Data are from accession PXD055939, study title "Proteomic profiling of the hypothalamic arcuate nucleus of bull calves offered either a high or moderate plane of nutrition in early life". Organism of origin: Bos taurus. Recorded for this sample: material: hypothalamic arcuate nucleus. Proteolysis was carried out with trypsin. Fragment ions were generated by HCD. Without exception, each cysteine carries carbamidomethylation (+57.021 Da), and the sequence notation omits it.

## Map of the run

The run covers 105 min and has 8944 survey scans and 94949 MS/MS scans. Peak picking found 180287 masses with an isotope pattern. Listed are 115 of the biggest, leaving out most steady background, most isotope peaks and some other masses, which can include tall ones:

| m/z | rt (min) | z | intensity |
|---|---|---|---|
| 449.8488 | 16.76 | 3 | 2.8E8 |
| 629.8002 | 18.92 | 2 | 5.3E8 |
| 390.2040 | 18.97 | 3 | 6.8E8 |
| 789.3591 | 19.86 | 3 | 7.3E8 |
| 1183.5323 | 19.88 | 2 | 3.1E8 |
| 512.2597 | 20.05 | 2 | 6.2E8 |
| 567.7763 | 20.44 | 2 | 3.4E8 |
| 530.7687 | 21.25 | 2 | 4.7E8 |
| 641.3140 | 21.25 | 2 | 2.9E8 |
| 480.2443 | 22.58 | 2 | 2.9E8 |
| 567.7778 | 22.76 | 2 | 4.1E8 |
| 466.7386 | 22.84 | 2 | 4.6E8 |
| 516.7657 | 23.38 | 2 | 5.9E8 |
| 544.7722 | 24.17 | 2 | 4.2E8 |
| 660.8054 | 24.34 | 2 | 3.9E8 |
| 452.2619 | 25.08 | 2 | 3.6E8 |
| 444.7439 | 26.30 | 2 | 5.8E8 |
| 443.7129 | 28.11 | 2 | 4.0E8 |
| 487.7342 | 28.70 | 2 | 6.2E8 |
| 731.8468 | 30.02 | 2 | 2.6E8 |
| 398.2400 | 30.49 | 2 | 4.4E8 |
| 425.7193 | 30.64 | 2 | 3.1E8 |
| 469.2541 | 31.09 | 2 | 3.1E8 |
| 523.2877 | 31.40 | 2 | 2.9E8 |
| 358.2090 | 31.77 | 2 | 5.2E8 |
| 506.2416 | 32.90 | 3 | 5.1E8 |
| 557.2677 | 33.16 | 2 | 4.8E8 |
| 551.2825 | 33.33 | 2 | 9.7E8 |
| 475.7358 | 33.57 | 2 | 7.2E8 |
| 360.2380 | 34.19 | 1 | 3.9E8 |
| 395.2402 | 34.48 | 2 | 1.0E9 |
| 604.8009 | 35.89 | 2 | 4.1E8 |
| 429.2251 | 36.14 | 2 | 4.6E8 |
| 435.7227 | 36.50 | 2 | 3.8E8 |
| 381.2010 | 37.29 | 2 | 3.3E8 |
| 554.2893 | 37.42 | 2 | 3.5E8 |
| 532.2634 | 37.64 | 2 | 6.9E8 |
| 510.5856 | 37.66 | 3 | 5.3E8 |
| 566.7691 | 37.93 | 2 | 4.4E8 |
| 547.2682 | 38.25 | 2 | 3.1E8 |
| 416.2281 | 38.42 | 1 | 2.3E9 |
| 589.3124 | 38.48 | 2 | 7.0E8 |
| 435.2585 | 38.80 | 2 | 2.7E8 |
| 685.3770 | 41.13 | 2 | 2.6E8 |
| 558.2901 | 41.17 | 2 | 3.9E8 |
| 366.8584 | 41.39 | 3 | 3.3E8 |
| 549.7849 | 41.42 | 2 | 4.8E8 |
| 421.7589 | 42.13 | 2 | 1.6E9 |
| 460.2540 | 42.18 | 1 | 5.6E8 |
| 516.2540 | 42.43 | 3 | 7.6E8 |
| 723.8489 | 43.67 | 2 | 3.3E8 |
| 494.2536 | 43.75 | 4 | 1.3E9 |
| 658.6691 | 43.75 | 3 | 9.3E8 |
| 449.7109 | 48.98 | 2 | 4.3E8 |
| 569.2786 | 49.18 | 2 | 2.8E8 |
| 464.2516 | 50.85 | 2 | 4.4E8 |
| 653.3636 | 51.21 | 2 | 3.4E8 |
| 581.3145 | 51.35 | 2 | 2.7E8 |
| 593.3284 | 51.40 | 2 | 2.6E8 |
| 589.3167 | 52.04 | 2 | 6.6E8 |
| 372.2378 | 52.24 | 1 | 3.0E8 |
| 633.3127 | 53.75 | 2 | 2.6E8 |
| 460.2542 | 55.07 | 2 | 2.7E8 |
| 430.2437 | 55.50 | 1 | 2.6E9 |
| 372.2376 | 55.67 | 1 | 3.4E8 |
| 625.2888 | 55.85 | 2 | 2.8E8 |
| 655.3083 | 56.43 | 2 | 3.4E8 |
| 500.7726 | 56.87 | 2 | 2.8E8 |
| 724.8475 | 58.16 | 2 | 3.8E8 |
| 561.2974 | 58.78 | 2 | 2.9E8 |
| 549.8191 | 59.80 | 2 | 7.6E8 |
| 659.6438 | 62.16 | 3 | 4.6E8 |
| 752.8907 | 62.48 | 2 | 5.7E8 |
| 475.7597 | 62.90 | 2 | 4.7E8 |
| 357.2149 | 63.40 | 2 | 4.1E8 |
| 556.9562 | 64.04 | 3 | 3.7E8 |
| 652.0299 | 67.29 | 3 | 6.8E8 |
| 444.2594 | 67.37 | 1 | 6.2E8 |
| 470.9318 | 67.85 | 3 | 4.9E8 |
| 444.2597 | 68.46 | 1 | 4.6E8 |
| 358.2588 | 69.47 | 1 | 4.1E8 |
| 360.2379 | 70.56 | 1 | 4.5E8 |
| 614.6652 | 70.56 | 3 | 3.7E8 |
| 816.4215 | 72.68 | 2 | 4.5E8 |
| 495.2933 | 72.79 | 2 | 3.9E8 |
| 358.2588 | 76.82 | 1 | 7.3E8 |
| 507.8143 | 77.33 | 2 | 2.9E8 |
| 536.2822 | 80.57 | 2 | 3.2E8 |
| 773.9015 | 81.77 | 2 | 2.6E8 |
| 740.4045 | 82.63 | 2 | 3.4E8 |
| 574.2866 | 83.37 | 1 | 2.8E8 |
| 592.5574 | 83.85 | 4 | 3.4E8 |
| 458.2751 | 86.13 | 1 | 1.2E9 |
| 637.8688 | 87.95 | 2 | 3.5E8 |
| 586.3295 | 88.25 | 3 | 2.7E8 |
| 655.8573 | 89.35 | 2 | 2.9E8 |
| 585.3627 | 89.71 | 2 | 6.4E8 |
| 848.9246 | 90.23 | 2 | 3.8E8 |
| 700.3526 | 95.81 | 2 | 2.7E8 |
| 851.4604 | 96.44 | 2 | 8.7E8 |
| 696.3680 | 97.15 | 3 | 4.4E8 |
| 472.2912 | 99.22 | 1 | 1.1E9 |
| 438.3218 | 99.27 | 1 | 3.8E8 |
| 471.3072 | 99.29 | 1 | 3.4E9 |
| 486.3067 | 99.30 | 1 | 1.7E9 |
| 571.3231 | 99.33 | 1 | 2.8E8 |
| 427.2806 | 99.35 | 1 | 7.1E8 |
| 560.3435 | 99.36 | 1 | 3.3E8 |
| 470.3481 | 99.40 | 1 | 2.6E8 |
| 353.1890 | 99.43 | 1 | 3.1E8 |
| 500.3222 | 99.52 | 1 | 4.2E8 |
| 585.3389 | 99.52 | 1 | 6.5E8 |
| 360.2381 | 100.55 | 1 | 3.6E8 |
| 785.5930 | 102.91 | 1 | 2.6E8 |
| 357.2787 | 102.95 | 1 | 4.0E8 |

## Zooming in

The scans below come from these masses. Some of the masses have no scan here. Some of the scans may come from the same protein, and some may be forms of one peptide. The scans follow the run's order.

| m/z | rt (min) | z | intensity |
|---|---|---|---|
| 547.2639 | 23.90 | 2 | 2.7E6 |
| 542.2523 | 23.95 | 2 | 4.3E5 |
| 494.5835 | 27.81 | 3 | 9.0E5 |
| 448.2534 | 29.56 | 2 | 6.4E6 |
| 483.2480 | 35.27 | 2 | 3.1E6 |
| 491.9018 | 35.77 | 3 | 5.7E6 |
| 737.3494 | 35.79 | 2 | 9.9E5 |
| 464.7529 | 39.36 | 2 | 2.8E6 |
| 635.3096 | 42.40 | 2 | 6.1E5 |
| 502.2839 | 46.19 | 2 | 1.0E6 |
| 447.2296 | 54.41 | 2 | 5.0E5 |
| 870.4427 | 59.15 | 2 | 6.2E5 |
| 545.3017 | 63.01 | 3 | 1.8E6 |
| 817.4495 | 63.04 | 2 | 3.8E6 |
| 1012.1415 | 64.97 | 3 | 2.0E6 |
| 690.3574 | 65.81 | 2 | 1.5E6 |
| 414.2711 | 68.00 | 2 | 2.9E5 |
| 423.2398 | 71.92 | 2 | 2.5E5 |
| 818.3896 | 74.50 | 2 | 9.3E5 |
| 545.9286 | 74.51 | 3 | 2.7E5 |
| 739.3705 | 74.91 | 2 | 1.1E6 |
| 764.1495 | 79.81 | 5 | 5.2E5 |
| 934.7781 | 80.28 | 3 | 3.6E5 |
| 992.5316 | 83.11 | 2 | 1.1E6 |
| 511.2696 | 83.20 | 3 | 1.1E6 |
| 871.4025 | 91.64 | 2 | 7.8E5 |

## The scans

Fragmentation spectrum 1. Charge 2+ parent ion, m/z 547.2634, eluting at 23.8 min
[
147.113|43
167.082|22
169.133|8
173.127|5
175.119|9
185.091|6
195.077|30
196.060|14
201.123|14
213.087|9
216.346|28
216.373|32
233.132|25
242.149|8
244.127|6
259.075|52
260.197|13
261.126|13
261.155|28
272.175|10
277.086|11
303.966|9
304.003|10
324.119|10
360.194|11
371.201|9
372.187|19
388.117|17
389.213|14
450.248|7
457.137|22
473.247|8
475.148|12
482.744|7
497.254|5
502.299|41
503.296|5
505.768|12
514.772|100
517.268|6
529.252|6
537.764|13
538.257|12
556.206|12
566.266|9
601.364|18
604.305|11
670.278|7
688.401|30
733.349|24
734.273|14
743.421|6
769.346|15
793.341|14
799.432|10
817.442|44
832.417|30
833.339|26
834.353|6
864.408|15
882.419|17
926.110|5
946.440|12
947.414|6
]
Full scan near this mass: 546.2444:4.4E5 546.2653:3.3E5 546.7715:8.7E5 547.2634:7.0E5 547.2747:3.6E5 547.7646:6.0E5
Match: EM(+15.99)ESVLQNK
Est. probability: 99%
Also possible: none close
Protein: Secernin-3 (SCRN3, Q17QS0)
Labelled peaks: 259.075 = b2-H2O, 817.442 = y7, 147.113 = y1, 502.299 = y4, 688.401 = y6, 261.155 = y2, 372.187 = y3-NH3, 601.364 = y5, 388.117 = b3-H2O, 389.213 = y3, 538.257 = precursor-H2O 2+, 475.148 = b4-H2O, 277.086 = b2, 799.432 = y7-H2O, 213.087 = b2-CH4SO, 371.201 = y3-H2O, 482.744 = y8 2+, 244.127 = y2-NH3, 947.414 = b8

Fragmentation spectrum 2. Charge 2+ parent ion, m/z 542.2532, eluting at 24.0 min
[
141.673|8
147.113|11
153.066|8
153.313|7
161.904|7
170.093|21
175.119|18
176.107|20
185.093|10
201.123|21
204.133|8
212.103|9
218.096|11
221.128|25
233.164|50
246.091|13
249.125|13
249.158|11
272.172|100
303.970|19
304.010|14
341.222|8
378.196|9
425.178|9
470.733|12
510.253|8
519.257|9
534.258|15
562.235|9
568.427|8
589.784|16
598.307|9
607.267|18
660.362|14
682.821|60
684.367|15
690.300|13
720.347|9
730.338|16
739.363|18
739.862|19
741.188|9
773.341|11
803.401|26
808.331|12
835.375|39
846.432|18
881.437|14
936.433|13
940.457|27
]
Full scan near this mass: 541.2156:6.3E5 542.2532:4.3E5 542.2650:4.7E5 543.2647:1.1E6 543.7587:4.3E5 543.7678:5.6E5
Match: FTDINDSSGK
Est. probability: 99%
Also possible: none close
Protein: WW domain-containing oxidoreductase (WWOX, Q0P5N4)
Labelled peaks: 835.375 = y8, 221.128 = a2, 607.267 = y6, 249.125 = b2, 936.433 = y9, 147.113 = y1, 720.347 = y7, 378.196 = y4, 204.133 = y2

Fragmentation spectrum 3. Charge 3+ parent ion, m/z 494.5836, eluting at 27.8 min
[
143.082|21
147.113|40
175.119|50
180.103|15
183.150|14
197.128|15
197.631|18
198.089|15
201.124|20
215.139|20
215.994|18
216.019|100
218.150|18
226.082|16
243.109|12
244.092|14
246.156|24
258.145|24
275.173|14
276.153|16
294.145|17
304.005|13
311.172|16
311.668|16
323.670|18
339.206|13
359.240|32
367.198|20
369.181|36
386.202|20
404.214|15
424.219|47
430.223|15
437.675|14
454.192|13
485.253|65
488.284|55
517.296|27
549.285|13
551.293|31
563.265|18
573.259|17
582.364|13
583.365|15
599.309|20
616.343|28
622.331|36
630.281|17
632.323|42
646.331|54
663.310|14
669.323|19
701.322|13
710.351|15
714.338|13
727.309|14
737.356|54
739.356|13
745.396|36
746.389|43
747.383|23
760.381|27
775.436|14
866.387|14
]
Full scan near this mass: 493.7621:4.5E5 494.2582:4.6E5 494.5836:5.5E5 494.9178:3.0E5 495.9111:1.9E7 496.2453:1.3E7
Match: PRAPEADEQELAR
Est. probability: 99%
Also possible: none close
Protein: AP-3 complex subunit delta-1 (AP3D1, Q865S1)
Labelled peaks: 488.284 = y4, 737.356 = b7, 175.119 = y1, 745.396 = y6, 369.181 = b7 2+, 622.331 = b6, 359.240 = y3, 551.293 = b5, 616.343 = y5, 246.156 = y2, 599.309 = y5-NH3, 276.153 = b5 2+, 311.668 = b6 2+

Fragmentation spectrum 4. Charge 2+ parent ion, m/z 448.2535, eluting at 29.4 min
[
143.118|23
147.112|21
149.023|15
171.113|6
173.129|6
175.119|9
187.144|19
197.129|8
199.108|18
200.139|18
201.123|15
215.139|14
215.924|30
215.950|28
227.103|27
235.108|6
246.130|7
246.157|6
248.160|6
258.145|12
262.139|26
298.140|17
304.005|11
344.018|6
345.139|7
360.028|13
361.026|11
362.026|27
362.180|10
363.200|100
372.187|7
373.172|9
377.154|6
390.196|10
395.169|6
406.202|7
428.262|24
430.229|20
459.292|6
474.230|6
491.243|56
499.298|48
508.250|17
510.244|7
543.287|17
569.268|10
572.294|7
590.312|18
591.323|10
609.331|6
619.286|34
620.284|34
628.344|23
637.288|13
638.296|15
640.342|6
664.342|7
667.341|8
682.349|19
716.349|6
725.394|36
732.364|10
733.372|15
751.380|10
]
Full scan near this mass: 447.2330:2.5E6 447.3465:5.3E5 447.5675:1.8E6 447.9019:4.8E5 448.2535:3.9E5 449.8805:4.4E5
Match: AVPEAPVGR
Est. probability: 99%
Also possible: none close
Protein: Immunoglobulin superfamily member 8 (IGSF8, F1MTR4)
Labelled peaks: 363.200 = y7 2+, 499.298 = y5, 725.394 = y7, 428.262 = y4, 628.344 = y6, 143.118 = a2, 298.140 = internal PEA, 175.119 = y1, 171.113 = b2

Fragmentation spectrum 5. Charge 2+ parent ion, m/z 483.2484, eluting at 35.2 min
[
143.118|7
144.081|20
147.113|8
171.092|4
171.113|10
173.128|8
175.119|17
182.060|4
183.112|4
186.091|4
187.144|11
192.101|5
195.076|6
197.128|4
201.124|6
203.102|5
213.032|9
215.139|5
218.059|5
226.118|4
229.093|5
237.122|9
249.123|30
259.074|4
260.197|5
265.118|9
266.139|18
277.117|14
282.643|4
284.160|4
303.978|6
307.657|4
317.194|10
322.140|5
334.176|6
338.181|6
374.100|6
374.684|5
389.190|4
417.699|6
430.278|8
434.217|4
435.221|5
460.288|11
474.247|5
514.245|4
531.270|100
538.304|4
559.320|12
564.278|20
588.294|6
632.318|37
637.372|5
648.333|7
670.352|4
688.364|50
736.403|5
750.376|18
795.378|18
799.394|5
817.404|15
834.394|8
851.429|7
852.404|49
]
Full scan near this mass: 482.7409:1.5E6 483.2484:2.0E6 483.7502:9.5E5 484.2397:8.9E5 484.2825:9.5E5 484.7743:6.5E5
Match: LGYTPVCR
Est. probability: 99%
Also possible: none close
Protein: Platelet-activating factor acetylhydrolase IB subunit alpha1 (PAFAH1B3, Q29460)
Labelled peaks: 531.270 = y4, 852.404 = y7, 632.318 = y5, 266.139 = y4 2+, 795.378 = y6, 175.119 = y1, 171.113 = b2, 237.122 = internal YT-CO, 265.118 = internal YT, 834.394 = y7-H2O, 143.118 = a2, 417.699 = y7-H2O 2+, 334.176 = b3, 322.140 = internal GYT, 435.221 = b4, 474.247 = precursor-H2O 2+, 389.190 = y6-H2O 2+, 514.245 = y4-NH3, 197.128 = internal PV, 434.217 = y3, 307.657 = y5-H2O 2+

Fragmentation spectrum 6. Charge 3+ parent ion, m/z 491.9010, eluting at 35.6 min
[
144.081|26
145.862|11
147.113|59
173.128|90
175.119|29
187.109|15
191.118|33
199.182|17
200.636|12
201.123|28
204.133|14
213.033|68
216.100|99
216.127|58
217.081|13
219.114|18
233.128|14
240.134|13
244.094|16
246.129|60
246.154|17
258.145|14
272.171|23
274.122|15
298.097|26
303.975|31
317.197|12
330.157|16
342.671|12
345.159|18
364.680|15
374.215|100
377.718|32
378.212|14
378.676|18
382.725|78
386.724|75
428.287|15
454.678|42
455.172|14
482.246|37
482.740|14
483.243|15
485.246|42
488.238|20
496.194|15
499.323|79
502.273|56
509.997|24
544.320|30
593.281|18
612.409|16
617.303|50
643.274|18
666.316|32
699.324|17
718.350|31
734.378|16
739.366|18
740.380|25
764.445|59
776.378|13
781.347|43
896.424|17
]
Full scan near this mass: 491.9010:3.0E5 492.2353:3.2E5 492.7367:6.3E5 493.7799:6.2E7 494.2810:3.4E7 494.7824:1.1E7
Match: TPHCFLTDQGAAR
Est. probability: 99%
Also possible: none close
Protein: Isoaspartyl peptidase/L-asparaginase (ASRGL1, Q32LE5)
Labelled peaks: 374.215 = y4, 502.273 = y5, 617.303 = y6, 485.246 = y5-NH3, 718.350 = y7, 175.119 = y1, 643.274 = b5, 378.676 = b6 2+, 246.154 = y2, 496.194 = b4, 317.197 = y3

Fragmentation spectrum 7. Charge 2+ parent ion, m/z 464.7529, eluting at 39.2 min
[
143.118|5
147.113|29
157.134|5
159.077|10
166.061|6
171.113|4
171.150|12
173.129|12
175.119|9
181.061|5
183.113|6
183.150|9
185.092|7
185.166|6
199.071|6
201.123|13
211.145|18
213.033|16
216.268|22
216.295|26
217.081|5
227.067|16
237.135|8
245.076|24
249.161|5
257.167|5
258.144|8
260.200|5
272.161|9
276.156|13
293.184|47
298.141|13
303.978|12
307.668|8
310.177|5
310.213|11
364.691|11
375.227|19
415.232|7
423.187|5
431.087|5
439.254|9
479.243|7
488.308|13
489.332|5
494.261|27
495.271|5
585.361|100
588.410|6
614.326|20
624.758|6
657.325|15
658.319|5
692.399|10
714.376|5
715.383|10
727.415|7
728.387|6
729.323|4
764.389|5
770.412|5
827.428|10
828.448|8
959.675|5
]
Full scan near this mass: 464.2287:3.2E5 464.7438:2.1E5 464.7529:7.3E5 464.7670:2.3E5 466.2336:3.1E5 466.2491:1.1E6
Match: EDVPLVEK
Est. probability: 99%
Also possible: none close
Protein: AP-3 complex subunit delta-1 (AP3D1, Q865S1)
Labelled peaks: 585.361 = y5, 293.184 = y5 2+, 147.113 = y1, 245.076 = b2, 375.227 = y3, 227.067 = b2-H2O, 488.308 = y4, 276.156 = y2, 310.213 = internal VPL, 439.254 = internal PLVE, 258.144 = y2-H2O, 217.081 = a2, 423.187 = b4-H2O, 764.389 = b7-H2O

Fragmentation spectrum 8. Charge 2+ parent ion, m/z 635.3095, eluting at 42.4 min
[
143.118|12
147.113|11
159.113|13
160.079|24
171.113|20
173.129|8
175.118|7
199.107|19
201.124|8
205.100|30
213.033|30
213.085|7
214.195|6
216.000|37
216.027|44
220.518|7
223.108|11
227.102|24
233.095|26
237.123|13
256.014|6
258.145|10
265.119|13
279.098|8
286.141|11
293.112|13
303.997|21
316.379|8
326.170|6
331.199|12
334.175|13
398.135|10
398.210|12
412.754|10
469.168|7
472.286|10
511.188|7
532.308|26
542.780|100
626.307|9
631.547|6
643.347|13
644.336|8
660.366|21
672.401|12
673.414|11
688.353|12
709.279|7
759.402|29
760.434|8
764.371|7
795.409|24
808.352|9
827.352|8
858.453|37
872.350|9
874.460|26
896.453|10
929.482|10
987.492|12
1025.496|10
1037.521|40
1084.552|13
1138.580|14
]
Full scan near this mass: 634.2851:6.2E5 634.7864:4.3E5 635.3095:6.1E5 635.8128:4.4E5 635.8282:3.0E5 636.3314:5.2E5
Match: MTYDVQGSLQK
Est. probability: 99%
Also possible: none close
Protein: AP-3 complex subunit delta-1 (AP3D1, Q865S1)
Labelled peaks: 1037.521 = y9, 205.100 = a2, 874.460 = y8, 233.095 = b2, 532.308 = y5, 660.366 = y6, 1138.580 = y10, 643.347 = y6-NH3, 147.113 = y1, 258.145 = y2-NH3, 626.307 = precursor-H2O 2+, 511.188 = b4

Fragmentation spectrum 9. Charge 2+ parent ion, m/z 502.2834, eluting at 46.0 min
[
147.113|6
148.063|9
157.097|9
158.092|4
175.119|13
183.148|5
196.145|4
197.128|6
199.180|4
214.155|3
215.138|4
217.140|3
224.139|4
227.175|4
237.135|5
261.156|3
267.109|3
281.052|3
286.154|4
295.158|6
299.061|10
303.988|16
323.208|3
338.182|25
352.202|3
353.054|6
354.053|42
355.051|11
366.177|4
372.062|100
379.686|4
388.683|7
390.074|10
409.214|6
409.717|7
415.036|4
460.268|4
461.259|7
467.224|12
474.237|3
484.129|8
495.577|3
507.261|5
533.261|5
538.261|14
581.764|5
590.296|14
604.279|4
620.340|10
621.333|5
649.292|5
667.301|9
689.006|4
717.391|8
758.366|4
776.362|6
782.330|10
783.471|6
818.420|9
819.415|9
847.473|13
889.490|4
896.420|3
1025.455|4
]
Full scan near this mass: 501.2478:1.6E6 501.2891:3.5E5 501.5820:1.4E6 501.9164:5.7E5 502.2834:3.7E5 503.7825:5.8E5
Match: GVGGIIM(+15.99)VNK
Est. probability: 90%
Also possible: none close
Protein: Isoaspartyl peptidase/L-asparaginase (ASRGL1, Q32LE5)
Labelled peaks: 847.473 = y8, 620.340 = y5, 157.097 = b2, 783.471 = y8-CH4SO, 147.113 = y1, 507.261 = y4, 261.156 = y2
Probable co-eluting peptide: QLVHELDEAEYR/3 at m/z 501.25, with 175.119 = y1, 338.182 = y2, 467.224 = y3, 538.261 = y4, 667.301 = y5, 782.330 = y6

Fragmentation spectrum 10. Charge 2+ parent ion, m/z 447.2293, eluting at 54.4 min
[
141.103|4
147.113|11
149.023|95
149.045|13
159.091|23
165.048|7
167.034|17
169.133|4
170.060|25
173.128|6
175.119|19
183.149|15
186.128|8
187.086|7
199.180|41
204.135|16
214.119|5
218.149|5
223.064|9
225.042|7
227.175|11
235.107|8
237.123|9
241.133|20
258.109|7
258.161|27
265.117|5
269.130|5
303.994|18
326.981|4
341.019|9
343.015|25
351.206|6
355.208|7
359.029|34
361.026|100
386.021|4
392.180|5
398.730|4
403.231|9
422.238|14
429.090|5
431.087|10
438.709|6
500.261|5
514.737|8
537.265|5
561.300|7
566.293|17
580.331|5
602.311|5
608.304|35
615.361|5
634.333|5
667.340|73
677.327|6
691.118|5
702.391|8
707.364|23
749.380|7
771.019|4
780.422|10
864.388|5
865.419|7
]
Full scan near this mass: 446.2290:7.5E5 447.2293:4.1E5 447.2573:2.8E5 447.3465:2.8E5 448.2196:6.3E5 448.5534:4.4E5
Match: WVADAFGK
Est. probability: 99%
Also possible: none close
Protein: a variant or close relative of Chloride channel protein (CLCN3, A0AAA9S6C1)
Labelled peaks: 608.304 = y6, 258.161 = a2, 707.364 = y7, 159.091 = immonium W, 204.135 = y2, 422.238 = y4, 147.113 = y1, 351.206 = y3, 438.709 = precursor-NH3 2+, 537.265 = y5

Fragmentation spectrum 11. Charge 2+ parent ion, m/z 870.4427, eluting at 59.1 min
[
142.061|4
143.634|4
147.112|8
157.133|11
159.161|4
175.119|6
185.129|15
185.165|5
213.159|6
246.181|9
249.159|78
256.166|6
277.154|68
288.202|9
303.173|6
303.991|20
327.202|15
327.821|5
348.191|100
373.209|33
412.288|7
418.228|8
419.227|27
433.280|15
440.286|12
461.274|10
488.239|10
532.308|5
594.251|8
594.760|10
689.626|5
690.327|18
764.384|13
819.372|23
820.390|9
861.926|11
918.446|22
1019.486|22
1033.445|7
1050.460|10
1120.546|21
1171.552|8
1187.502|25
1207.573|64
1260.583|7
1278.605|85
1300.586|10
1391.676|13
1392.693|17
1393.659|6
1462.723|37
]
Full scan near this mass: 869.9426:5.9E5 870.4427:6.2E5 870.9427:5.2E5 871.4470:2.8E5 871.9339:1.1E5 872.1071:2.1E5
Match: IVNLLHQCTEDEIR
Est. probability: 90%
Also possible: none close
Protein: Secernin-3 (SCRN3, Q17QS0)
Labelled peaks: 1187.502 = y9, 327.202 = b3, 440.286 = b4, 861.926 = precursor-NH3 2+, 1050.460 = y8, 1300.586 = y10, 288.202 = y2, 594.251 = y9 2+, 412.288 = a4, 1033.445 = y8-NH3, 213.159 = b2, 175.119 = y1, 185.165 = a2
Probable co-eluting peptide: YIAIASTTVETTDPEK/2 at m/z 869.94, with 147.112 = y1, 277.154 = b2, 348.191 = b3, 373.209 = y3, 461.274 = b4, 532.308 = b5, 690.327 = y6, 819.372 = y7, 1019.486 = y9, 1207.573 = y11, 1278.605 = y12, 1462.723 = y14

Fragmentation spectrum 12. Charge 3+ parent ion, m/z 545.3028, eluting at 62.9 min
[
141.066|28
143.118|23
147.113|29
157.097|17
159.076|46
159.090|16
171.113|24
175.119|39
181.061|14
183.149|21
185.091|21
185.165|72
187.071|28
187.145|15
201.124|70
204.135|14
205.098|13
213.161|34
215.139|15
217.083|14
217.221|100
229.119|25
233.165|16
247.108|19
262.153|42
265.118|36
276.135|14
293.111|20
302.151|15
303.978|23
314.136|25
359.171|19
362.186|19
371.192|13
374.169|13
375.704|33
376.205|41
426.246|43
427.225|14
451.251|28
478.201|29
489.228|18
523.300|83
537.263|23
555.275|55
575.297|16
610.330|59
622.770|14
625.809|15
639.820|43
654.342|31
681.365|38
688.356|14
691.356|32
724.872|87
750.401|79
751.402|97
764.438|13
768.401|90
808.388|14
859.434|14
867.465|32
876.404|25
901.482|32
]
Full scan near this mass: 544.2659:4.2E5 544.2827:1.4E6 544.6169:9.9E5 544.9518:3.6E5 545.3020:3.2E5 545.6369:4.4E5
Match: VLPDTLQVSASPPGPR
Est. probability: 99%
Also possible: none close
Protein: Immunoglobulin superfamily member 8 (IGSF8, F1MTR4)
Labelled peaks: 768.401 = y8, 523.300 = y5, 750.401 = b7-NH3, 185.165 = a2, 610.330 = y6, 555.275 = internal PDTLQ, 426.246 = y4, 262.153 = y5 2+, 175.119 = y1, 681.365 = y7, 213.161 = b2, 867.465 = y9, 654.342 = internal PDTLQV, 314.136 = internal PDT

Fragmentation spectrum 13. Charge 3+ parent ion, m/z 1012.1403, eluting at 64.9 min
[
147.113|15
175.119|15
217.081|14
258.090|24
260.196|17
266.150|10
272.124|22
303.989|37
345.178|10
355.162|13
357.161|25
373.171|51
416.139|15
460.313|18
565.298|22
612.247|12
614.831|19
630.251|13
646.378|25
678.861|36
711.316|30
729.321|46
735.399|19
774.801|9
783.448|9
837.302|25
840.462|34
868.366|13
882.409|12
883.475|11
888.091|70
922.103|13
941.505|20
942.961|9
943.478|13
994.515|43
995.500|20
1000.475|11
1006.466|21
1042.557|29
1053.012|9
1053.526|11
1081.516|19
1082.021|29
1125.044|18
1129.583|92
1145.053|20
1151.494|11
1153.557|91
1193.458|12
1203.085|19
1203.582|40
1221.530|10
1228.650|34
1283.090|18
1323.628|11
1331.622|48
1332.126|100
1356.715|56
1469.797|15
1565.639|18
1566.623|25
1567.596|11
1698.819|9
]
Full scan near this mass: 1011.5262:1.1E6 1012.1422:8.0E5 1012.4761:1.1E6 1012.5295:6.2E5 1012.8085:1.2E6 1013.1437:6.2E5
Match: VGDTPCVGSGGYADNDIGAVSTTGHGESILK
Est. probability: 99%
Also possible: none close
Protein: Isoaspartyl peptidase/L-asparaginase (ASRGL1, Q32LE5)
Labelled peaks: 1332.126 = y27 2+ isotope, 1129.583 = y11, 1153.557 = y24 2+, 1356.715 = y14, 373.171 = b4, 1331.622 = y27 2+, 729.321 = b7, 1203.582 = y25 2+ isotope, 678.861 = y14 2+, 1228.650 = y12, 840.462 = y8, 711.316 = b7-H2O, 1082.021 = y22 2+ isotope, 1042.557 = y10, 357.161 = internal PCV, 646.378 = y6, 258.090 = internal PC, 272.124 = b3, 565.298 = y11 2+, 1006.466 = precursor-NH3 3+, 941.505 = y9, 1145.053 = y24-NH3 2+, 735.399 = y15 2+, 614.831 = y12 2+, 1081.516 = y22 2+, 1203.085 = y25 2+, 1283.090 = y26 2+, 1565.639 = b16, 460.313 = y4, 1125.044 = y23 2+, 260.196 = y2, 147.113 = y1, 1469.797 = y15, 416.139 = internal ADND, 217.081 = internal DT, 355.162 = b4-H2O, 630.251 = b6, 612.247 = b6-H2O, 1221.530 = b13, 345.178 = a4, 1053.012 = y21 2+, 783.448 = y7, 942.961 = y19 2+

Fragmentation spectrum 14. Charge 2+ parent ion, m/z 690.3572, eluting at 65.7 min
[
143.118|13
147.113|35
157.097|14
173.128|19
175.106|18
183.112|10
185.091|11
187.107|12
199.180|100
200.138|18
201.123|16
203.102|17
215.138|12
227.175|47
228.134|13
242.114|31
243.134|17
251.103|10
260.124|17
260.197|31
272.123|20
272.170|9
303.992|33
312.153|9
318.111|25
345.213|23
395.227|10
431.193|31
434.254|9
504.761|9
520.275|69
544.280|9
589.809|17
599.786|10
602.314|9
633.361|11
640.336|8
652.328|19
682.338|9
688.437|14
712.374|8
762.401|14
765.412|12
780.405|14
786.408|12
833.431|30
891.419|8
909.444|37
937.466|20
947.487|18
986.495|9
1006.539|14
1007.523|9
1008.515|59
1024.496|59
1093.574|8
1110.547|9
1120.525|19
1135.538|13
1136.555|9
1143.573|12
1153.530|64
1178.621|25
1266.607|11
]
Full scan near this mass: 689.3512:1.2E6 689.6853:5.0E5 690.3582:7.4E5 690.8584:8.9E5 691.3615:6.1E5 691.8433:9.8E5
Match: LLESGDLSMSSIK
Est. probability: 99%
Also possible: none close
Protein: AP-3 complex subunit delta-1 (AP3D1, Q865S1)
Labelled peaks: 199.180 = a2, 1153.530 = y11, 1024.496 = y10, 227.175 = b2, 147.113 = y1, 260.197 = y2, 937.466 = y9, 1120.525 = b11, 652.328 = y6, 1135.538 = y11-H2O, 765.412 = y7, 1266.607 = y12, 434.254 = y4
Probable co-eluting peptide: GVDYNAEIPFEK/2 at m/z 691.34, with 157.097 = b2, 272.123 = b3, 520.275 = y4, 633.361 = y5, 762.401 = y6, 947.487 = y8, 1110.547 = y9

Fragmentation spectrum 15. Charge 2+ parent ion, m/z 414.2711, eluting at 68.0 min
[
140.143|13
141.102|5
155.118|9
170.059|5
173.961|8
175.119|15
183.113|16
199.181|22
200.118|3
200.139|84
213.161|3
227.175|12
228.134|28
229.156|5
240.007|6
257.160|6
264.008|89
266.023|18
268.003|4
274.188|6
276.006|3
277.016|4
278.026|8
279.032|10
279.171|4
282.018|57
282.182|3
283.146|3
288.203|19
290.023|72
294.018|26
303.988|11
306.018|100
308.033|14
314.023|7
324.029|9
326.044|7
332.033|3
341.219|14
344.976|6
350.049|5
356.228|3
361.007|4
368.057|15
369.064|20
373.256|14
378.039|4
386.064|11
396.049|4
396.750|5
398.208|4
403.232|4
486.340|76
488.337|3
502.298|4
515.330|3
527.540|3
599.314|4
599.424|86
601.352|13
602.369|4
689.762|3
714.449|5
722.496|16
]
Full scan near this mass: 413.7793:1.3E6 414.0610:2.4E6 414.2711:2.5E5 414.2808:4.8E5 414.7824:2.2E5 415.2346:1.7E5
Match: LIVDVIR
Est. probability: 35%
Also possible: LLVVDIR, probability 30%
The fragments do not clearly separate these candidates.
Labelled peaks (first sequence): 199.181 = a2, 288.203 = y2, 175.119 = y1, 227.175 = b2, 714.449 = y6, 502.298 = y4

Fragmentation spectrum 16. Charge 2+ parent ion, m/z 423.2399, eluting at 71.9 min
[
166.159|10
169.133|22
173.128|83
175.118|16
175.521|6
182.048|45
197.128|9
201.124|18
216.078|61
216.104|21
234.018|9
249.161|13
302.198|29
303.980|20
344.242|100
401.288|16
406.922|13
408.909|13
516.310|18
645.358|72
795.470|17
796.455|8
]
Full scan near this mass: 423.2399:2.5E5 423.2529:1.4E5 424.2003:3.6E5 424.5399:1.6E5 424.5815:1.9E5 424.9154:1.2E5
Match: SLEDLLR
Est. probability: 75%
Also possible: none close
Protein: TBC domain-containing protein kinase-like protein (TBCK, F1MSR5), if the peptide is right
Labelled peaks: 173.128 = a2, 645.358 = y5, 516.310 = y4, 201.124 = b2, 401.288 = y3, 175.118 = y1

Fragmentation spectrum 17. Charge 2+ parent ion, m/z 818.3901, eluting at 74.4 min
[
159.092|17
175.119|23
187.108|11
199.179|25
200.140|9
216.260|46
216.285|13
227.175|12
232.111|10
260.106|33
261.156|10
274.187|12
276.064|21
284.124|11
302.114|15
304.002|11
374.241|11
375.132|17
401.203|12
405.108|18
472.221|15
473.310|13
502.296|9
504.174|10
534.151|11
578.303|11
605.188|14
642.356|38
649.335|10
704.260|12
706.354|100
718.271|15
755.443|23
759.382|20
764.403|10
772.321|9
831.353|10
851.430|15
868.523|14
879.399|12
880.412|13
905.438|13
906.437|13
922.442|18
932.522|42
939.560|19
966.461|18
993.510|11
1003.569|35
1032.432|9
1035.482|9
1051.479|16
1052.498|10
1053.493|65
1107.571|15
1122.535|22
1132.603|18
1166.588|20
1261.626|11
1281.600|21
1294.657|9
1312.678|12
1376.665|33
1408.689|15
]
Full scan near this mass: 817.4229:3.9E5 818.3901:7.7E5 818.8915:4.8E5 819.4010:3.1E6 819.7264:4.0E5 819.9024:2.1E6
Match: VCDEEALLGM(+15.99)DLVR
Est. probability: 99%
Also possible: none close
Protein: Secernin-3 (SCRN3, Q17QS0)
Labelled peaks: 706.354 = y6, 932.522 = y8, 642.356 = y6-CH4SO, 1003.569 = y9, 1376.665 = y12, 260.106 = b2, 175.119 = y1, 755.443 = y7-CH4SO, 939.560 = y9-CH4SO, 405.108 = internal CDE, 1132.603 = y10, 375.132 = b3, 868.523 = y8-CH4SO, 704.260 = b6, 1312.678 = y12-CH4SO, 274.187 = y2, 534.151 = internal CDEE, 232.111 = a2, 504.174 = b4, 649.335 = y5, 502.296 = y4

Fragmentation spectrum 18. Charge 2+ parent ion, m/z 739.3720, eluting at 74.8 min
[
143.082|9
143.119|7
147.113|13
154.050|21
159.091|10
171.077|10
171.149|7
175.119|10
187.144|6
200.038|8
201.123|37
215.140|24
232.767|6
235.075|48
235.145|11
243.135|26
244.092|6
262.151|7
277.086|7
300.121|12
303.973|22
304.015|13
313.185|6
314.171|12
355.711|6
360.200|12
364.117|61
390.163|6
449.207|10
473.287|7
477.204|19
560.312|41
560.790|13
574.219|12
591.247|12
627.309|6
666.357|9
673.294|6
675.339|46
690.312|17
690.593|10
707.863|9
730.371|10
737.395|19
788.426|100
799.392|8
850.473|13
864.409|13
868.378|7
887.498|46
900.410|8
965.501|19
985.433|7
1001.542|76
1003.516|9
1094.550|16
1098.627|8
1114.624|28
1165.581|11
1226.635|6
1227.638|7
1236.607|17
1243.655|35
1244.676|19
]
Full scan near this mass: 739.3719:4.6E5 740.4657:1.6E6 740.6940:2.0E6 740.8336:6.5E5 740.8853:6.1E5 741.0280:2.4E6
Match: SM(+15.99)ELNVLDSLNAR
Est. probability: 99%
Also possible: none close
Protein: AP-3 complex subunit delta-1 (AP3D1, Q865S1)
Labelled peaks: 788.426 = y7, 1001.542 = y9, 364.117 = b3, 235.075 = b2, 887.498 = y8, 675.339 = y6, 560.312 = y5, 201.123 = internal SL, 1243.655 = y11, 1114.624 = y10, 477.204 = b4, 690.312 = b6, 360.200 = y3, 591.247 = b5, 574.219 = b5-NH3, 300.121 = b3-CH4SO, 171.077 = b2-CH4SO, 175.119 = y1, 449.207 = a4, 730.371 = precursor-H2O 2+, 900.410 = b8-H2O, 277.086 = internal M(+15.99)E, 473.287 = y4, 1227.638 = y11-NH3 isotope, 673.294 = b6-NH3, 1226.635 = y11-NH3
Probable co-eluting peptide: LEAAEDIAYQLSR/2 at m/z 739.88, with 243.135 = b2, 262.151 = y2, 314.171 = b3, 666.357 = y5, 737.395 = y6, 850.473 = y7, 965.501 = y8, 1094.550 = y9, 1165.581 = y10

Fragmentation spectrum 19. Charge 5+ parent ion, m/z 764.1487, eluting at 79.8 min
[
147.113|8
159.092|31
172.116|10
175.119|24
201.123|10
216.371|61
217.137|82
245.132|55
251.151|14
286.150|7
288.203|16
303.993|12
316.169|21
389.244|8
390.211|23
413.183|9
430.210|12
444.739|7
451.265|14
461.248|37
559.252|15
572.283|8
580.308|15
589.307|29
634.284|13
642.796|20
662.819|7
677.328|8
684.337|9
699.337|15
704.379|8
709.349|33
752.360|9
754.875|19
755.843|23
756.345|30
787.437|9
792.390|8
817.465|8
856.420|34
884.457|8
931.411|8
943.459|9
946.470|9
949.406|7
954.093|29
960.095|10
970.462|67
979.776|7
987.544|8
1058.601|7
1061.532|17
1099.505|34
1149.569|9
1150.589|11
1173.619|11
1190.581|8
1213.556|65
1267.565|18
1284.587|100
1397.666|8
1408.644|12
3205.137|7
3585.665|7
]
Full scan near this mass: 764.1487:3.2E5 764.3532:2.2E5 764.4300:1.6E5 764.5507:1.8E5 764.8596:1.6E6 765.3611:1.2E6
Match: LHGLGPEDEGVYHCAPSAWVQHADYSWYQAGSAR as its M+2 isotope
Est. probability: 60%
Also possible: none close
Protein: Immunoglobulin superfamily member 8 (IGSF8, F1MTR4), if the peptide is right
Labelled peaks: 461.248 = y5, 159.092 = immonium W, 756.345 = y13 2+, 589.307 = y6, 175.119 = y1, 390.211 = y4, 251.151 = b2, 752.360 = y7, 704.379 = b7, 572.283 = y6-NH3, 286.150 = y6-H2O 2+

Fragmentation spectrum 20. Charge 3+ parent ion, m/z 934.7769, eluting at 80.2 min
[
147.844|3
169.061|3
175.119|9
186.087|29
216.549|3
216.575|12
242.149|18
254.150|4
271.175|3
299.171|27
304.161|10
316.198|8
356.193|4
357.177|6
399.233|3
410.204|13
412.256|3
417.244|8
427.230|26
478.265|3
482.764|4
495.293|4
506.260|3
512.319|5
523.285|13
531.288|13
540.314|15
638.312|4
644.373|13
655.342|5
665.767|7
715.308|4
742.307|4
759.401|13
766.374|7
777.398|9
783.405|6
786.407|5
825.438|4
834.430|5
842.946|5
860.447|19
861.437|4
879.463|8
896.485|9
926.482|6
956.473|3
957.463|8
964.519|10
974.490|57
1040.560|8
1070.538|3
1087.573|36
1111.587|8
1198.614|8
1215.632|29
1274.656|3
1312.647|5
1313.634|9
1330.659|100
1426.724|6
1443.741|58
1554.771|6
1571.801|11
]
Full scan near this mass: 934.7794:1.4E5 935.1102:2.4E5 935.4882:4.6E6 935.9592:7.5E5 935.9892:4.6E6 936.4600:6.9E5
Match: NSDRPCDEVQEVVYFPAAVHDNLK
Est. probability: 60%
Also possible: none close
Protein: Secernin-3 (SCRN3, Q17QS0), if the peptide is right
Labelled peaks: 964.519 = y9, 1111.587 = y10, 665.767 = b11 2+, 482.764 = y9 2+, 715.308 = b12 2+, 1274.656 = y11
Probable co-eluting peptide: ANLQIDQLNTDLNLER/2 at m/z 935.49, with 175.119 = y1, 186.087 = b2, 299.171 = b3, 304.161 = y2, 417.244 = y3, 427.230 = b4, 531.288 = y4, 540.314 = b5, 644.373 = y5, 655.342 = b6, 759.401 = y6, 860.447 = y7, 896.485 = b8, 974.490 = y8, 1087.573 = y9, 1215.632 = y10, 1330.659 = y11, 1443.741 = y12, 1571.801 = y13

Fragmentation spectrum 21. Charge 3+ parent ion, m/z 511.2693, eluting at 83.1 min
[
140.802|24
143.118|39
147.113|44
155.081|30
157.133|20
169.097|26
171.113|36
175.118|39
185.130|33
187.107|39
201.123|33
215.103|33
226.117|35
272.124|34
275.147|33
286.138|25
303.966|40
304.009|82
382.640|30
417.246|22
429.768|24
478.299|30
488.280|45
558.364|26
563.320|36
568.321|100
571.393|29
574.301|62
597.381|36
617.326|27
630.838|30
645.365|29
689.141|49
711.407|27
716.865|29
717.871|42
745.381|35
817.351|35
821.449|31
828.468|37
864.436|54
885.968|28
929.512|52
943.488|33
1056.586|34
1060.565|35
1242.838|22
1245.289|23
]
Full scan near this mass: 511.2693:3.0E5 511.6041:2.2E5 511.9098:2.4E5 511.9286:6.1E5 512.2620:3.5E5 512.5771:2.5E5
Match: VDGISMSFHNLLAK
Est. probability: 99%
Also possible: none close
Protein: AP-3 complex subunit delta-1 (AP3D1, Q865S1)
Labelled peaks: 574.301 = y10 2+, 929.512 = y8, 147.113 = y1, 187.107 = a2, 1060.565 = y9, 272.124 = b3, 201.123 = y2-NH3, 215.103 = b2, 630.838 = y11 2+, 716.865 = y13 2+, 558.364 = y5, 286.138 = internal DGI

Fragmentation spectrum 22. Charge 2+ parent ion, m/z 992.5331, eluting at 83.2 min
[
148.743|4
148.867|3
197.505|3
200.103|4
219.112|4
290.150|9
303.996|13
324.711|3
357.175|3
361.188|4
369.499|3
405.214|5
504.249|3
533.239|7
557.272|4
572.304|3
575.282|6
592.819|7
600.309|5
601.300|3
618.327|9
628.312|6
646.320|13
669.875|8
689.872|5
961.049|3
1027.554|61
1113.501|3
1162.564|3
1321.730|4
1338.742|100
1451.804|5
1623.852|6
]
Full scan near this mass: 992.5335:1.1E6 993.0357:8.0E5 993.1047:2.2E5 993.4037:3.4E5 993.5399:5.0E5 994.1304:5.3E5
Match: FAAAN(+0.98)GIPTIPGQQLVTER
Est. probability: 85%
Also possible: none close
Protein: Isoaspartyl peptidase/L-asparaginase (ASRGL1, Q32LE5)
Labelled peaks: 1338.742 = y12, 1027.554 = y9, 646.320 = b7, 290.150 = b3, 618.327 = a7, 669.875 = y12 2+, 533.239 = b6, 628.312 = b7-H2O, 405.214 = y3, 219.112 = b2, 361.188 = b4, 357.175 = internal AN(+0.98)GI

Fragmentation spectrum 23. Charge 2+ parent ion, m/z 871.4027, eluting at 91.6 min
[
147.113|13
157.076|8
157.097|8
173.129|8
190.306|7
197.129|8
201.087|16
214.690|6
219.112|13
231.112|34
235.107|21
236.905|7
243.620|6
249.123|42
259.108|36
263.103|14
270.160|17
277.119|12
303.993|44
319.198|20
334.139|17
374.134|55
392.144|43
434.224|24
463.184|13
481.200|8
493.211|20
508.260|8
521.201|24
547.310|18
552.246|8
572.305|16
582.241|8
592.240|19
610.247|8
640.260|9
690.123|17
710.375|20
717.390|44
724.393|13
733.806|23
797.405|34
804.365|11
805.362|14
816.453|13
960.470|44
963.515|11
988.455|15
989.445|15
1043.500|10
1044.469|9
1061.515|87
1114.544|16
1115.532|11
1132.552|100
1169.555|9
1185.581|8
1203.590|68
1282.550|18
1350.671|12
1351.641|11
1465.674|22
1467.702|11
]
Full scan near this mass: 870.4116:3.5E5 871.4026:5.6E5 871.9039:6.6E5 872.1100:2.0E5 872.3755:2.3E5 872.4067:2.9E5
Match: EFDFAATYSYLDTAK
Est. probability: 99%
Also possible: none close
Protein: Secernin-3 (SCRN3, Q17QS0)
Labelled peaks: 1132.552 = y10, 1061.515 = y9, 1203.590 = y11, 374.134 = b3-H2O, 960.470 = y8, 392.144 = b3, 249.123 = a2, 259.108 = b2-H2O, 797.405 = y7, 521.201 = b4-H2O, 434.224 = y4, 1465.674 = y13, 235.107 = internal FD-CO, 710.375 = y6, 319.198 = y3, 592.240 = b5-H2O, 547.310 = y5, 334.139 = internal DFA, 1114.544 = y10-H2O, 263.103 = internal FD, 219.112 = internal FA, 147.113 = y1, 277.119 = b2, 1350.671 = y12, 1115.532 = y10-NH3, 1043.500 = y9-H2O, 1185.581 = y11-H2O, 610.247 = b5

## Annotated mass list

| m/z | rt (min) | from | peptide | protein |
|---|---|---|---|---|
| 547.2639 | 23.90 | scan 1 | EM(+15.99)ESVLQNK | SCRN3 |
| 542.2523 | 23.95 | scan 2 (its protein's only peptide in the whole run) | FTDINDSSGK | WWOX (rests on one peptide) |
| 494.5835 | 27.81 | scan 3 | PRAPEADEQELAR | AP3D1 |
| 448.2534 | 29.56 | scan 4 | AVPEAPVGR | IGSF8 |
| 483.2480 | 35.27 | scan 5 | LGYTPVCR | PAFAH1B3 |
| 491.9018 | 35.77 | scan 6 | TPHCFLTDQGAAR | ASRGL1 |
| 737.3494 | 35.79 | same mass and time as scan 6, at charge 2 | TPHCFLTDQGAAR | ASRGL1 |
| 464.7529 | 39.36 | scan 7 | EDVPLVEK | AP3D1 |
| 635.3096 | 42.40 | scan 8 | MTYDVQGSLQK | AP3D1 |
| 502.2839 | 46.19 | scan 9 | GVGGIIM(+15.99)VNK | ASRGL1 |
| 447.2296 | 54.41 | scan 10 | WVADAFGK | a variant or close relative of CLCN3 |
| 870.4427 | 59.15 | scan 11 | IVNLLHQCTEDEIR | SCRN3 |
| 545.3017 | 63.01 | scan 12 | VLPDTLQVSASPPGPR | IGSF8 |
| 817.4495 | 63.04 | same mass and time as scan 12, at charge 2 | VLPDTLQVSASPPGPR | IGSF8 |
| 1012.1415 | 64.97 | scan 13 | VGDTPCVGSGGYADNDIGAVSTTGHGESILK | ASRGL1 |
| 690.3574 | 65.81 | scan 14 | LLESGDLSMSSIK | AP3D1 |
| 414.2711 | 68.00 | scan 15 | LIVDVIR (only a guess) | - |
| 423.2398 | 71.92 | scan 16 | SLEDLLR (uncertain) | TBCK, if the peptide is right |
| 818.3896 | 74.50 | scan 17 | VCDEEALLGM(+15.99)DLVR | SCRN3 |
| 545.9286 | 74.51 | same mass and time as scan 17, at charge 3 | VCDEEALLGM(+15.99)DLVR | SCRN3 |
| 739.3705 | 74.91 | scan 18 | SM(+15.99)ELNVLDSLNAR | AP3D1 |
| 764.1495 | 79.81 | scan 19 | LHGLGPEDEGVYHCAPSAWVQHADYSWYQAGSAR as its M+2 isotope (uncertain) | IGSF8, if the peptide is right |
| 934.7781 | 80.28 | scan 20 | NSDRPCDEVQEVVYFPAAVHDNLK (uncertain) | SCRN3, if the peptide is right |
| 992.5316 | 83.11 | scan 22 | FAAAN(+0.98)GIPTIPGQQLVTER | ASRGL1 |
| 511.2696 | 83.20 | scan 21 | VDGISMSFHNLLAK | AP3D1 |
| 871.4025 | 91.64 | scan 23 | EFDFAATYSYLDTAK | SCRN3 |

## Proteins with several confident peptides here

- Scans 1, 11, 17 and 23: 4 peptides of Secernin-3 (SCRN3, Q17QS0). These scans cover residues 101-114, 218-232, 386-394 and 401-414 of its 422 residues. Scan 20 may belong here too.
- Scans 3, 7, 8, 14, 18 and 21: 6 peptides of AP-3 complex subunit delta-1 (AP3D1, Q865S1). These scans cover residues 655-667, 833-840, 987-997, 1017-1029 and 1115-1141 of its 1207 residues.
- Scans 4 and 12: 2 peptides of Immunoglobulin superfamily member 8 (IGSF8, F1MTR4). These scans cover residues 145-160 and 202-210 of its 610 residues. Scan 19 may belong here too.
- Scans 6, 9, 13 and 22: 4 peptides of Isoaspartyl peptidase/L-asparaginase (ASRGL1, Q32LE5). These scans cover residues 112-143, 197-227 and 261-270 of its 308 residues.